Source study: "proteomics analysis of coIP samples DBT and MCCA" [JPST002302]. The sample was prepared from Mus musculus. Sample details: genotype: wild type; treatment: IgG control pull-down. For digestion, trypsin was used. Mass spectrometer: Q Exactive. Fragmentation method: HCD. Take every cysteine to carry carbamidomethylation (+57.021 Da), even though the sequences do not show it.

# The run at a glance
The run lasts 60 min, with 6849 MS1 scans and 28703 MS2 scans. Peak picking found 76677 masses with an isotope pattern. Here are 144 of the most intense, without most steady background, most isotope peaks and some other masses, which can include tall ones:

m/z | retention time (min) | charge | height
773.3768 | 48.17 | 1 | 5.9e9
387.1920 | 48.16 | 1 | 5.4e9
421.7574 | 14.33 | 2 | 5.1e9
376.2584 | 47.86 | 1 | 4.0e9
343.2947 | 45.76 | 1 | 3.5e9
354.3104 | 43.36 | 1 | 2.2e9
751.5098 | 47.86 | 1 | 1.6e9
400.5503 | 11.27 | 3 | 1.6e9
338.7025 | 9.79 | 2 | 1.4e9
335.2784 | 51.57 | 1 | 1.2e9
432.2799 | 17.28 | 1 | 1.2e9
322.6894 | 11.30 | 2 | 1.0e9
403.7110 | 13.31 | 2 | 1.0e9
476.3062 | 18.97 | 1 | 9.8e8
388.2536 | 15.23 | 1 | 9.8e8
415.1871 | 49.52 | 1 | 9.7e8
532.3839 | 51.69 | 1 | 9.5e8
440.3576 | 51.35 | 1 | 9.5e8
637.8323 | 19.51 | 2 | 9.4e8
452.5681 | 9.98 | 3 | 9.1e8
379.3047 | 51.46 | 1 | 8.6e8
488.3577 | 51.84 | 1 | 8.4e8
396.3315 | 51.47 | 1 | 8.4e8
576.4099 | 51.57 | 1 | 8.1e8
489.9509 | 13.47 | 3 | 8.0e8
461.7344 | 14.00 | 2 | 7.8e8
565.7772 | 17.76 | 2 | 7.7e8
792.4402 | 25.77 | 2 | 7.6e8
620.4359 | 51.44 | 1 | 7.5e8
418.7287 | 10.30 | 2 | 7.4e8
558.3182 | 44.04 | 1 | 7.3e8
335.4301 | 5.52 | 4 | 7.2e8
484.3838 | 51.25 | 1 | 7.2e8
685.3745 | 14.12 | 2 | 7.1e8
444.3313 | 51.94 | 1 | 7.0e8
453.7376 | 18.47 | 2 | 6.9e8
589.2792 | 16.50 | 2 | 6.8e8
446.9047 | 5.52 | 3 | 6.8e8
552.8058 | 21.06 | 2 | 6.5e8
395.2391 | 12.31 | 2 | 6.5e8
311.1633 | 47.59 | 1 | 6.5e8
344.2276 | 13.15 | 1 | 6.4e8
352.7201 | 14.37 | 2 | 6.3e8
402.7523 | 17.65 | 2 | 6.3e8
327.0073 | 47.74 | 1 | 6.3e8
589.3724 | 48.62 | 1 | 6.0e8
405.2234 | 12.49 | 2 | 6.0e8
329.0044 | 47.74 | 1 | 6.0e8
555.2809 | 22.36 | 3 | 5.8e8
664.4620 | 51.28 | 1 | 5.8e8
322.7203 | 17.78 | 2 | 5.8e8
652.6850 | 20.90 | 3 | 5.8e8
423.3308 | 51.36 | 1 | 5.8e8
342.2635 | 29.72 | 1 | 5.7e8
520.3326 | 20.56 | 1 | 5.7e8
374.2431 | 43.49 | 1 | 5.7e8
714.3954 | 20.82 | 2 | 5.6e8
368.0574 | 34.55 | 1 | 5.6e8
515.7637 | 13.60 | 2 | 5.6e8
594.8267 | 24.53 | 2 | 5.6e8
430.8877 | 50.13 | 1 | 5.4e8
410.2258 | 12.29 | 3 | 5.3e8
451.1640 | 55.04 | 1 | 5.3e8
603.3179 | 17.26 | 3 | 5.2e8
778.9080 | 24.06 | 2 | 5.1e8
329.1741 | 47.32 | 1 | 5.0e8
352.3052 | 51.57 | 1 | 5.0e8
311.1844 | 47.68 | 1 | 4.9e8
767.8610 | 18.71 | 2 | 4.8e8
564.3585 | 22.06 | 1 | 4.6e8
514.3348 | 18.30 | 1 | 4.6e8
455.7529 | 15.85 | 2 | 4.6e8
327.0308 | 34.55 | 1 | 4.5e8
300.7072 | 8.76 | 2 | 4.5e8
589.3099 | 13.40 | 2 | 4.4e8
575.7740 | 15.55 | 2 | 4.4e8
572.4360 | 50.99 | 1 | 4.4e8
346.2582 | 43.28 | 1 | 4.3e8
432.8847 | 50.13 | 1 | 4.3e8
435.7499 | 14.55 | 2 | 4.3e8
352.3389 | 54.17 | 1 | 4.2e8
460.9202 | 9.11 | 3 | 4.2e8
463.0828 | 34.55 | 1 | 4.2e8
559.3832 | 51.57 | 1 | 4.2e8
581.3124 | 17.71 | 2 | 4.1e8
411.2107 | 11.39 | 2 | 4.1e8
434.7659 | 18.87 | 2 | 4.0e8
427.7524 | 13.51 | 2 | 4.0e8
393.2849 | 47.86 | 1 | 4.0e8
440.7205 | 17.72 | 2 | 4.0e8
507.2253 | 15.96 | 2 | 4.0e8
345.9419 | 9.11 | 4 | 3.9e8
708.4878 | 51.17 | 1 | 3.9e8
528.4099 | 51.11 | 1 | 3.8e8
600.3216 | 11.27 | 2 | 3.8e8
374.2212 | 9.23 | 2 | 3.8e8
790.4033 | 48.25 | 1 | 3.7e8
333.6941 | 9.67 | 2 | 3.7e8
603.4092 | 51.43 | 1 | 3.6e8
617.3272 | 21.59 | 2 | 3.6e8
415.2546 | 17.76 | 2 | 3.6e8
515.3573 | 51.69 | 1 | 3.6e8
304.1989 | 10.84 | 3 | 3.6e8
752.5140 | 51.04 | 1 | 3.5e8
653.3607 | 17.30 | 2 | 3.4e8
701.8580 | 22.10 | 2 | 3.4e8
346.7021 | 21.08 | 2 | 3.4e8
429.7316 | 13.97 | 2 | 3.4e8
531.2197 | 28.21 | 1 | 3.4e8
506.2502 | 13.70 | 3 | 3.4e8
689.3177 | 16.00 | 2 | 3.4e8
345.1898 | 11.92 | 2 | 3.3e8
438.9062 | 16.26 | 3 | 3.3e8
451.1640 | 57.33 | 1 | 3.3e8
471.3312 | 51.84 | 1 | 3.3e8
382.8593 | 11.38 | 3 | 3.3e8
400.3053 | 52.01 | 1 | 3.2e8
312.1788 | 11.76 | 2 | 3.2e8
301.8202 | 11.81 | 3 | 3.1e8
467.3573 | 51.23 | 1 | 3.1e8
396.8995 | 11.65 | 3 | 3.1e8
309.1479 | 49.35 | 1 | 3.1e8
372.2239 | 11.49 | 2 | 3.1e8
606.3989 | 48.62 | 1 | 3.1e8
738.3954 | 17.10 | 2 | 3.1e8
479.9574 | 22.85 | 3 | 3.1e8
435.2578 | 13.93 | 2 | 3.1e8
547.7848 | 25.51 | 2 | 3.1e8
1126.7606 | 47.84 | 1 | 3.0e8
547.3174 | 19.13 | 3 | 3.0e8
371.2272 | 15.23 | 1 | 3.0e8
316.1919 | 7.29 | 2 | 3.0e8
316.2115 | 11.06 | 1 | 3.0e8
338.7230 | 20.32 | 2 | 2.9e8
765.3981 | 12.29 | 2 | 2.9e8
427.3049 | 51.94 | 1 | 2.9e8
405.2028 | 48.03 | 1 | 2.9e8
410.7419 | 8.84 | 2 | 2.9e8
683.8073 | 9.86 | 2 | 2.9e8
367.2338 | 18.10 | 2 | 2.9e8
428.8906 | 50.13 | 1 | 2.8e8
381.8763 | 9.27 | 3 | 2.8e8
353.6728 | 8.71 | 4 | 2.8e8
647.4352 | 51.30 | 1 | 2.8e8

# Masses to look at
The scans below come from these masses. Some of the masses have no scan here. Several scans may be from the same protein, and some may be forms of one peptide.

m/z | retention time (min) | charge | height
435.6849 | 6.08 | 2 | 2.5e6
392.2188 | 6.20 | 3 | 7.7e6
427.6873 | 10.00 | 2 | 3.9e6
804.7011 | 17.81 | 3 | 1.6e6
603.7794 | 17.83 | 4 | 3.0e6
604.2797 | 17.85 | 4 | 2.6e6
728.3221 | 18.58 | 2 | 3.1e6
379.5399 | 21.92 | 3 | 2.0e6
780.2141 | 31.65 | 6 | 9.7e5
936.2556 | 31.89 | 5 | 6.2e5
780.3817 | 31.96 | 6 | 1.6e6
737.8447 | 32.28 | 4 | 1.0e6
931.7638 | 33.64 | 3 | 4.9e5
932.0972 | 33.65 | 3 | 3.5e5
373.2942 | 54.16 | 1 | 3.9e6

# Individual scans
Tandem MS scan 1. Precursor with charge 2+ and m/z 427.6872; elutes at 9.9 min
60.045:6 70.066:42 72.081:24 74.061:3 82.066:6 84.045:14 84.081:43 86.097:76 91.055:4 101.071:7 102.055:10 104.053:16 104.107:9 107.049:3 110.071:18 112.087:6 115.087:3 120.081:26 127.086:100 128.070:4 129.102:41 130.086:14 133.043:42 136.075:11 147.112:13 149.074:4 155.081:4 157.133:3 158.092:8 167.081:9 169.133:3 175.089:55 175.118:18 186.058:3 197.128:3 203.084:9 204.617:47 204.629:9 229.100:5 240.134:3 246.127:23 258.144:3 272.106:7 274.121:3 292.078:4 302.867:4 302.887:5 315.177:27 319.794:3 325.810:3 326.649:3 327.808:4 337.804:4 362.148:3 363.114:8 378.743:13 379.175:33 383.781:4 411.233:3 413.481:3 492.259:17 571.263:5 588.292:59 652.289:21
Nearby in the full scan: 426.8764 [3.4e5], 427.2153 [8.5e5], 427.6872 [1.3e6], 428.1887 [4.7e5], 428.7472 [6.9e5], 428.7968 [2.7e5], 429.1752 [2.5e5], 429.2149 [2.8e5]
Interpretation: AMCIGM(ox)R (95%)
Protein: Inactive ADP-ribosyltransferase ARH2 (Adprhl1, Q8BGK2)
Ions assigned:
imm. L/I: 86.097
imm. M: 104.053
imm. R-NH3: 112.087
imm. C(cam): 133.043
y1-NH3: 158.092
a2: 175.089
y1: 175.118
b2: 203.084
y3-CH4SO: 315.177
y5^2: 326.649
y3-NH3: 362.148
b3: 363.114
y3: 379.175
y4: 492.259
y5-CH4SO: 588.292
y5: 652.289

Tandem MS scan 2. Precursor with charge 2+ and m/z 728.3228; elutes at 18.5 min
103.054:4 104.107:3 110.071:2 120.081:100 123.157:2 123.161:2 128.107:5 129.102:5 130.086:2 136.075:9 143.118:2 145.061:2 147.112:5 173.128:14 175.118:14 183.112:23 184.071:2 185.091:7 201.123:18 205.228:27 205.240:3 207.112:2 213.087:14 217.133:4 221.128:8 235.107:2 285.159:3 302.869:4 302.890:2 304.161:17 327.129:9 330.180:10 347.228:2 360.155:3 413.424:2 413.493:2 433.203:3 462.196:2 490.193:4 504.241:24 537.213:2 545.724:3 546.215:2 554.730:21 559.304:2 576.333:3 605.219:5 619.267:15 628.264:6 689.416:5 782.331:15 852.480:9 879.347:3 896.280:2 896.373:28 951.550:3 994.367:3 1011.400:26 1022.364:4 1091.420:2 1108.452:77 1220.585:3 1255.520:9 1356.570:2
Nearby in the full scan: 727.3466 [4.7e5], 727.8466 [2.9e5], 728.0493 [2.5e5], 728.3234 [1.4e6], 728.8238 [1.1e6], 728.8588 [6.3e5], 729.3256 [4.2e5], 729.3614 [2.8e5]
Interpretation: VTFPDNYDAEER (99%)
Protein: Inactive ADP-ribosyltransferase ARH2 (Adprhl1, Q8BGK2)
Ions assigned:
imm. F: 120.081
imm. Y: 136.075
a2: 173.128
y1: 175.118
b2-H2O: 183.112
internal PD-CO: 185.091
b2: 201.123
internal PD: 213.087
y2: 304.161
internal PDN: 327.129
b3-H2O: 330.180
internal FPD: 360.155
y3: 433.203
internal PDNY: 490.193
y4: 504.241
y9-H2O^2: 545.724
y9-NH3^2: 546.215
y9^2: 554.730
internal PDNYD: 605.219
y5: 619.267
y10^2: 628.264
y6: 782.331
y7-NH3: 879.347
y7: 896.373
y8-NH3: 994.367
y8: 1011.400
y9-NH3: 1091.420
y9: 1108.452
y10: 1255.520
y11: 1356.570

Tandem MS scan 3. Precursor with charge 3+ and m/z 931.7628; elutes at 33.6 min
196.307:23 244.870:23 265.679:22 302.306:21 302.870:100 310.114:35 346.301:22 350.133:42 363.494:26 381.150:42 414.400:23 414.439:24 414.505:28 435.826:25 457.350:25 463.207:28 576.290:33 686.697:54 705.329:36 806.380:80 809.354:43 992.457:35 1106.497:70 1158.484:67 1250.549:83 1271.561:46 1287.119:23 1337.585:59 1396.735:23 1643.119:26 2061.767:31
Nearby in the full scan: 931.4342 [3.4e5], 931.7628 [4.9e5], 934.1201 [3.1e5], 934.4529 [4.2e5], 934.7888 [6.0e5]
Interpretation: GHDAPM(ox)IAYDALLASGSNWTELCQR isolated at M+1 (85%) or GHDAP(ox)MIAYDALLASGSNWTELCQR isolated at M+1 (10%)
Protein: Inactive ADP-ribosyltransferase ARH2 (Adprhl1, Q8BGK2)
Ions assigned for the leading candidate:
b3: 310.114
internal AYD: 350.133
b4: 381.150
y3: 463.207
y4: 576.290
y5: 705.329
y6: 806.380
b8: 809.354
y7: 992.457
y8: 1106.497
b11: 1158.484
y10: 1250.549
b12: 1271.561
y11: 1337.585

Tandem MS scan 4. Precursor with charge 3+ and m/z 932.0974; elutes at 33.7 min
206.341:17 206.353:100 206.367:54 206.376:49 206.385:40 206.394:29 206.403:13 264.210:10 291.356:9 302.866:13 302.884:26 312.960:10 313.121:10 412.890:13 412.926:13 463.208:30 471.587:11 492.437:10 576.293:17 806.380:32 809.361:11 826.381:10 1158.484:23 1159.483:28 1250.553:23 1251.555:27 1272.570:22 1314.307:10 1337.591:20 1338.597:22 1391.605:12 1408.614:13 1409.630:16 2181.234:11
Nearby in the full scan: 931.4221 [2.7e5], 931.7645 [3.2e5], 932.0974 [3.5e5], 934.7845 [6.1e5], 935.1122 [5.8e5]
Interpretation: GHDAPM(ox)IAYDALLASGSNWTELCQR isolated at M+2 (80%) or GHDAP(ox)MIAYDALLASGSNWTELCQR isolated at M+2 (10%)
Protein: Inactive ADP-ribosyltransferase ARH2 (Adprhl1, Q8BGK2)
Ions assigned for the leading candidate:
b6^2: 313.121
y3: 463.208
y4: 576.293
y6: 806.380
b8: 809.361
b11: 1158.484
b11+i: 1159.483
y10: 1250.553
y10+i: 1251.555
y11: 1337.591
y11+i: 1338.597
y12-NH3: 1391.605
y12: 1408.614

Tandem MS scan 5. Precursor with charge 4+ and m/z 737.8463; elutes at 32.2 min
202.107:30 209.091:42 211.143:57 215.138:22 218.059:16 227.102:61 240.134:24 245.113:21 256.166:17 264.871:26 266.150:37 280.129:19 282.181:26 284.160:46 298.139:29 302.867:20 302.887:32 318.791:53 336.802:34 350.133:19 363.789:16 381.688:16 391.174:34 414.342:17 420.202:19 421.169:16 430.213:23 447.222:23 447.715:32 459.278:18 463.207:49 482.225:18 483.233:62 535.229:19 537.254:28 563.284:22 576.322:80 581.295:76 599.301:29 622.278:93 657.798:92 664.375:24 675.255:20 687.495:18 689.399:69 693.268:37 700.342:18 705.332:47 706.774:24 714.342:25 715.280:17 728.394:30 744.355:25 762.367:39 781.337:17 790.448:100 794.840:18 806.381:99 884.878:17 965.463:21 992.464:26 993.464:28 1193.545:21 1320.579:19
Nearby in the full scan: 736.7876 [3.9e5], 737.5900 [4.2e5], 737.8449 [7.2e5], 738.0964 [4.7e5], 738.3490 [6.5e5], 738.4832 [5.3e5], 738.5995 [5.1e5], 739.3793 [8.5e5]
Interpretation: RGHDAPM(ox)IAYDALLASGSNWTELCQR (90%)
Protein: Inactive ADP-ribosyltransferase ARH2 (Adprhl1, Q8BGK2)
Ions assigned:
internal AYD: 350.133
b7^2: 391.174
internal AYDA: 421.169
b8^2: 447.715
y3: 463.207
b9^2: 483.233
b5: 537.254
b11^2: 622.278
b12^2: 657.798
y5: 705.332
b13^2: 714.342
b14-NH3^2: 762.367
b7: 781.337
y6: 806.381
b9: 965.463
y7: 992.464
y7+i: 993.464
y9: 1193.545

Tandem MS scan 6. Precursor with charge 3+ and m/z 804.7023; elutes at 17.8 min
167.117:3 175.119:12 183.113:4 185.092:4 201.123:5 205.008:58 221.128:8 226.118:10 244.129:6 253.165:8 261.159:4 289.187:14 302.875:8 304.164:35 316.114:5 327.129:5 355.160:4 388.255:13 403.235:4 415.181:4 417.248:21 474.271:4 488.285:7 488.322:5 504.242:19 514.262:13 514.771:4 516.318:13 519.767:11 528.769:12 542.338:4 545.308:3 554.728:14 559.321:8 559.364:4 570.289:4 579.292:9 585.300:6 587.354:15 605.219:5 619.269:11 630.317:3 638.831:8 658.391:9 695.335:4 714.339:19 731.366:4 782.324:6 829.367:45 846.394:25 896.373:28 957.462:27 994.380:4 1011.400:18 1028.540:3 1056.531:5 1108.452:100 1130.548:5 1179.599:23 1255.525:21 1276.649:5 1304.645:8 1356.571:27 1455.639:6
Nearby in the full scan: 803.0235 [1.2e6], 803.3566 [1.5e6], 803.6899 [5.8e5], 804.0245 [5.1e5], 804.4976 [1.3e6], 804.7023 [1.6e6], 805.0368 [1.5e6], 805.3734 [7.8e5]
Compared with scan 2, the neutral mass is about 956.45 Da heavier. The peaks in common include scan 2's y5, y6, y7, y8, y9, y9^2, y10 and y11.
Interpretation: IREDAEDKVTFPDNYDAEER (99%)
Protein: Inactive ADP-ribosyltransferase ARH2 (Adprhl1, Q8BGK2)
Ions assigned:
y1: 175.119
internal VT-H2O: 183.113
internal VT: 201.123
internal DK: 244.129
b2-NH3: 253.165
y2: 304.164
internal EDA: 316.114
internal PDN: 327.129
y4: 504.242
b4: 514.262
b9-H2O^2: 519.767
b9^2: 528.769
y9^2: 554.728
b10-H2O^2: 570.289
b10^2: 579.292
b5: 585.300
internal PDNYD: 605.219
y5: 619.269
b6: 714.339
y6: 782.324
b7: 829.367
y7: 896.373
b8: 957.462
y8-NH3: 994.380
y8: 1011.400
a9: 1028.540
b9: 1056.531
y9: 1108.452
y10: 1255.525
a11: 1276.649
b11: 1304.645
y11: 1356.571
y12: 1455.639

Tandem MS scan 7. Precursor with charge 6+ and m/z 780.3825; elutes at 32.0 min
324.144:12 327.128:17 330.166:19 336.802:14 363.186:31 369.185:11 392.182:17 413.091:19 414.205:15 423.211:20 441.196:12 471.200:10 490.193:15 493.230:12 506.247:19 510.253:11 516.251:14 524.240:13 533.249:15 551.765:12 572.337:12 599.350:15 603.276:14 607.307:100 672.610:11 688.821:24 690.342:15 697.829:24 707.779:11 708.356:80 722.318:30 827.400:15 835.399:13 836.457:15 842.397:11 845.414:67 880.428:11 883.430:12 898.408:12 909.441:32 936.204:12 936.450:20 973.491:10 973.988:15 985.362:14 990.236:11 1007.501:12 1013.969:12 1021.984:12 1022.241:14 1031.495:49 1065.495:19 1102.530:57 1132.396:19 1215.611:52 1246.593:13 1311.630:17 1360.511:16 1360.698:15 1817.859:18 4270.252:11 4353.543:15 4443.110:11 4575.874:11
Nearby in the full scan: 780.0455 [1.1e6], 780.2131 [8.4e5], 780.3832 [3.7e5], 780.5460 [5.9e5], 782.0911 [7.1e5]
Interpretation: YVETVETLSEHRPDPSTIEGCSQLKPDNYLLAWHTPFSEK isolated at M+3 (80%) or YVETVETLSEHRPDPSTIEGCSQ(deam)LKPDNYLLAWHTPFSEK isolated at M+2 (10%)
Protein: Inactive ADP-ribosyltransferase ARH2 (Adprhl1, Q8BGK2)
Ions assigned for the leading candidate:
internal WH: 324.144
internal PDN: 327.128
internal VET: 330.166
y3: 363.186
internal RPD: 369.185
b3: 392.182
y7-H2O^2: 414.205
y7^2: 423.211
internal PDNY: 490.193
b4: 493.230
internal HRPD: 506.247
y4: 510.253
y8^2: 516.251
y9^2: 551.765
internal PDNYL: 603.276
y5: 607.307
y6-H2O: 690.342
y6: 708.356
y7-H2O: 827.400
y7: 845.414
y15^2: 909.441
y16^2: 973.491
y16^2+i: 973.988
y8: 1031.495
y9: 1102.530
y10: 1215.611

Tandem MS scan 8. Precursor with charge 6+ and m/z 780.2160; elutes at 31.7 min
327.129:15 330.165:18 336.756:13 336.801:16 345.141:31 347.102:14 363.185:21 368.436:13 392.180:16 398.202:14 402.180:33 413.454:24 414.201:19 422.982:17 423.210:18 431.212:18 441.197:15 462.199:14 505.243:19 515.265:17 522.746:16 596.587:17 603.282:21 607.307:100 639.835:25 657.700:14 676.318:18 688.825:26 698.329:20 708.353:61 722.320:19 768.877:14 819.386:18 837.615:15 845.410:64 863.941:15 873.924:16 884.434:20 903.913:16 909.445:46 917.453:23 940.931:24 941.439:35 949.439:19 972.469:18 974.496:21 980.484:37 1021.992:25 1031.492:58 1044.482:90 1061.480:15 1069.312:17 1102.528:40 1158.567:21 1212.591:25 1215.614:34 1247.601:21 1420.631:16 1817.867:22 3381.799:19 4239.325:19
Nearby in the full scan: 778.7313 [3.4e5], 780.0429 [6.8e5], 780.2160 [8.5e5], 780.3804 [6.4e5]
Interpretation: YVETVETLSEHRPDPSTIEGCSQLKPDNYLLAWHTPFSEK isolated at M+2 (60%)
Protein: Inactive ADP-ribosyltransferase ARH2 (Adprhl1, Q8BGK2), if the peptide is right
Ions assigned:
internal PDN: 327.129
internal VET: 330.165
internal EGC: 347.102
y3: 363.185
b3: 392.180
y7-H2O^2: 414.201
y7^2: 423.210
internal TVET: 431.212
y5: 607.307
y6: 708.353
y7: 845.410
y15^2: 909.445
b8-H2O: 917.453
y8: 1031.492
y9: 1102.528
y10: 1215.614
y15: 1817.867

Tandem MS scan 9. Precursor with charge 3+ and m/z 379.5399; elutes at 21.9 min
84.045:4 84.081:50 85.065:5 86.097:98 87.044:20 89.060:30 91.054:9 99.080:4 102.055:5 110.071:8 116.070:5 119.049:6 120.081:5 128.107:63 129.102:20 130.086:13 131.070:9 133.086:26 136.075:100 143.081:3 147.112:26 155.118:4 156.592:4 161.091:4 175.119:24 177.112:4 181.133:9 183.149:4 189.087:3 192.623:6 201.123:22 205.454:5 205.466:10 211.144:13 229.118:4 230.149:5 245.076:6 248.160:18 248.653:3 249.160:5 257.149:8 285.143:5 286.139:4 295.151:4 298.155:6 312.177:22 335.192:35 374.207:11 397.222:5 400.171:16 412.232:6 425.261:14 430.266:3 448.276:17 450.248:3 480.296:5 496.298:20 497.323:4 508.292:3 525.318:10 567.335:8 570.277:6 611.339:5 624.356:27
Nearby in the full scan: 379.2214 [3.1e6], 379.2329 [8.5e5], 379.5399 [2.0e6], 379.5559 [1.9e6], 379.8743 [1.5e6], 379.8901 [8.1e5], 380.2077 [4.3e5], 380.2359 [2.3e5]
Interpretation: (ac)-LEDLGAALHR (90%)
Protein: Inactive ADP-ribosyltransferase ARH2 (Adprhl1, Q8BGK2)
Ions assigned:
imm. E-H2O: 84.045
imm. L/I: 86.097
imm. E: 102.055
imm. H: 110.071
a1: 128.107
y2^2: 156.592
y1: 175.119
y4^2: 248.653
a2: 257.149
b2: 285.143
internal DLG: 286.139
y2-NH3: 295.151
y2: 312.177
b3: 400.171
y3: 425.261
y4: 496.298
y5: 567.335
b5: 570.277
y6: 624.356

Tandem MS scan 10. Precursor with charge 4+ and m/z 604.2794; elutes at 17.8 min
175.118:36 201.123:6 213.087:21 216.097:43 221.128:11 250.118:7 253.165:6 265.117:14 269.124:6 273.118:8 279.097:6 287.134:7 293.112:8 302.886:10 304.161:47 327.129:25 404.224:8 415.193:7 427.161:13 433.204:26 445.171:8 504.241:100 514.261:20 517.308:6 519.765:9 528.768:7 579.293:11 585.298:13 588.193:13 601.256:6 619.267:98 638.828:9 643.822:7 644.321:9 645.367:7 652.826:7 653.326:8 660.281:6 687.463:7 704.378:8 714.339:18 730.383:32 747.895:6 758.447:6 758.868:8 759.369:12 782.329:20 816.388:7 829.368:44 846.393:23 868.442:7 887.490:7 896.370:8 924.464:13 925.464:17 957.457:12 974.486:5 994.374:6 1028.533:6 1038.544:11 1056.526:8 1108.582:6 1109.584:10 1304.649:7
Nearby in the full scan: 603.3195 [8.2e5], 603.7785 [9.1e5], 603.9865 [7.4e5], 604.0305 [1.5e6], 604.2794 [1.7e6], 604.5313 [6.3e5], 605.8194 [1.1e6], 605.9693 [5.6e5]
Interpretation: IREDAEDKVTFPDNYDAEER isolated at M+2 (99%)
Protein: Inactive ADP-ribosyltransferase ARH2 (Adprhl1, Q8BGK2)
Ions assigned:
y1: 175.118
internal VT: 201.123
internal PD: 213.087
b2-NH3: 253.165
internal YD: 279.097
y2-NH3: 287.134
y2: 304.161
internal PDN: 327.129
y3-H2O: 415.193
y3: 433.204
y4: 504.241
b4: 514.261
b9-H2O^2: 519.765
b9^2: 528.768
b10^2: 579.293
b5: 585.298
y5-H2O: 601.256
y5: 619.267
b11-H2O^2: 643.822
b11-H2O^2+i: 644.321
b11^2: 652.826
b11^2+i: 653.326
b6: 714.339
b13^2: 758.868
b13^2+i: 759.369
y6: 782.329
b7: 829.368
y7: 896.370
b8: 957.457
y8-NH3: 994.374
a9: 1028.533
b9: 1056.526
b11: 1304.649

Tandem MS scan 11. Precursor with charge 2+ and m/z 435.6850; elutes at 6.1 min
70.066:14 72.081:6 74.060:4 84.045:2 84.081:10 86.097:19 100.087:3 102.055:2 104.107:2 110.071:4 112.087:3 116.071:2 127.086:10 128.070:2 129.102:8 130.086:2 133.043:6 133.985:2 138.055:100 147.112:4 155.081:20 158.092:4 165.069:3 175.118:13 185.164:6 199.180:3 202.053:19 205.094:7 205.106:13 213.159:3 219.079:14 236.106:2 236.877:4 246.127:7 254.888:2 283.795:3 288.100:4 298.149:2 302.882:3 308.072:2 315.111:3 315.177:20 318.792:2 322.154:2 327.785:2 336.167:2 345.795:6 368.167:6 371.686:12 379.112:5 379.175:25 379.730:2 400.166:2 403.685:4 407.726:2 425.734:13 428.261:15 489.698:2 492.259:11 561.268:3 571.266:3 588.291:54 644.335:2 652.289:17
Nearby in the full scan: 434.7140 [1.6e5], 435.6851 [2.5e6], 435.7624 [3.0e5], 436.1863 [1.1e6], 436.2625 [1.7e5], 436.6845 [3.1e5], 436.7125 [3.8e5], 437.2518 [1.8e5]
Against scan 1, the neutral mass is about 16.00 Da heavier. Shared peaks include that scan's y1, y3, y4 and y5. Shifted by that mass: scan 1's b2 to 219.079, b3 to 379.112.
Interpretation: AM(ox)CIGM(ox)R (99%)
Protein: Inactive ADP-ribosyltransferase ARH2 (Adprhl1, Q8BGK2)
Ions assigned:
imm. L/I: 86.097
imm. R-NH3: 112.087
imm. C(cam): 133.043
b2-CH4SO: 155.081
y1-NH3: 158.092
y1: 175.118
b2: 219.079
b3-CH4SO: 315.111
y3-CH4SO: 315.177
y2: 322.154
y6-CH4SO^2: 368.167
b3: 379.112
y3: 379.175
y6^2: 400.166
precursor-CH4SO^2: 403.685
y4-CH4SO: 428.261
y4: 492.259
y5-CH4SO: 588.291
y5: 652.289

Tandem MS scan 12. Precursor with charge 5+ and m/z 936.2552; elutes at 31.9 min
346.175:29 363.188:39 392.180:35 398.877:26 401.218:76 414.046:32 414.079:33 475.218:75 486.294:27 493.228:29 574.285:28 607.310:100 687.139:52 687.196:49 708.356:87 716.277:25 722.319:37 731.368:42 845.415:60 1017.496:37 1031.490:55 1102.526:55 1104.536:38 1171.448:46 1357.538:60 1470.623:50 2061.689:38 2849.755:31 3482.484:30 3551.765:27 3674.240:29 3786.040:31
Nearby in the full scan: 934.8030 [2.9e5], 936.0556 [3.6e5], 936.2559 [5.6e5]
Interpretation: YVETVETLSEHRPDPSTIEGCSQLKPDNYLLAWHTPFSEK isolated at M+3 (50%) or YVETVETLSEHRPDPSTIEGCSQLKPDN(deam)YLLAWHTPFSEK isolated at M+2 (5%)
Protein: Inactive ADP-ribosyltransferase ARH2 (Adprhl1, Q8BGK2), if the peptide is right
Ions assigned for the leading candidate:
y6-NH3^2: 346.175
y3: 363.188
b3: 392.180
b4-H2O: 475.218
b4: 493.228
y14^3: 574.285
y5: 607.310
y6: 708.356
y7: 845.415
y8: 1031.490
y9: 1102.526

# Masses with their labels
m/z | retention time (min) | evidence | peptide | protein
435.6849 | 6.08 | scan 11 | AM(ox)CIGM(ox)R | Adprhl1
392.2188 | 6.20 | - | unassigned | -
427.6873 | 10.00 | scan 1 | AMCIGM(ox)R | Adprhl1
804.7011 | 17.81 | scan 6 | IREDAEDKVTFPDNYDAEER | Adprhl1
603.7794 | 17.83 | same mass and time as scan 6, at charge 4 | IREDAEDKVTFPDNYDAEER | Adprhl1
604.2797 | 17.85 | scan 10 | IREDAEDKVTFPDNYDAEER isolated at M+2 | Adprhl1
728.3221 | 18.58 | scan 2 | VTFPDNYDAEER | Adprhl1
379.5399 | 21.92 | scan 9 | (ac)-LEDLGAALHR | Adprhl1
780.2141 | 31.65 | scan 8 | YVETVETLSEHRPDPSTIEGCSQLKPDNYLLAWHTPFSEK isolated at M+2 (uncertain) | Adprhl1, if the peptide is right
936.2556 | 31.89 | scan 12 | YVETVETLSEHRPDPSTIEGCSQLKPDNYLLAWHTPFSEK isolated at M+3 (uncertain) | Adprhl1, if the peptide is right
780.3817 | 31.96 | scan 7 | YVETVETLSEHRPDPSTIEGCSQLKPDNYLLAWHTPFSEK isolated at M+3 (uncertain) | Adprhl1
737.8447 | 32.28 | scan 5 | RGHDAPM(ox)IAYDALLASGSNWTELCQR | Adprhl1
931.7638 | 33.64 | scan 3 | GHDAPM(ox)IAYDALLASGSNWTELCQR isolated at M+1 (site uncertain) | Adprhl1
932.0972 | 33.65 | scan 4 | GHDAPM(ox)IAYDALLASGSNWTELCQR isolated at M+2 (site uncertain) | Adprhl1
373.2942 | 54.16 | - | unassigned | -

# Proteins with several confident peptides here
- Scans 1, 2, 3, 4, 5, 6, 7, 9, 10 and 11: 7 peptides of Inactive ADP-ribosyltransferase ARH2 (Adprhl1, Q8BGK2). These scans cover residues 86-125, 135-141, 236-255, 271-296 and 338-347 of its 353 residues. Scans 8 and 12 may belong here too.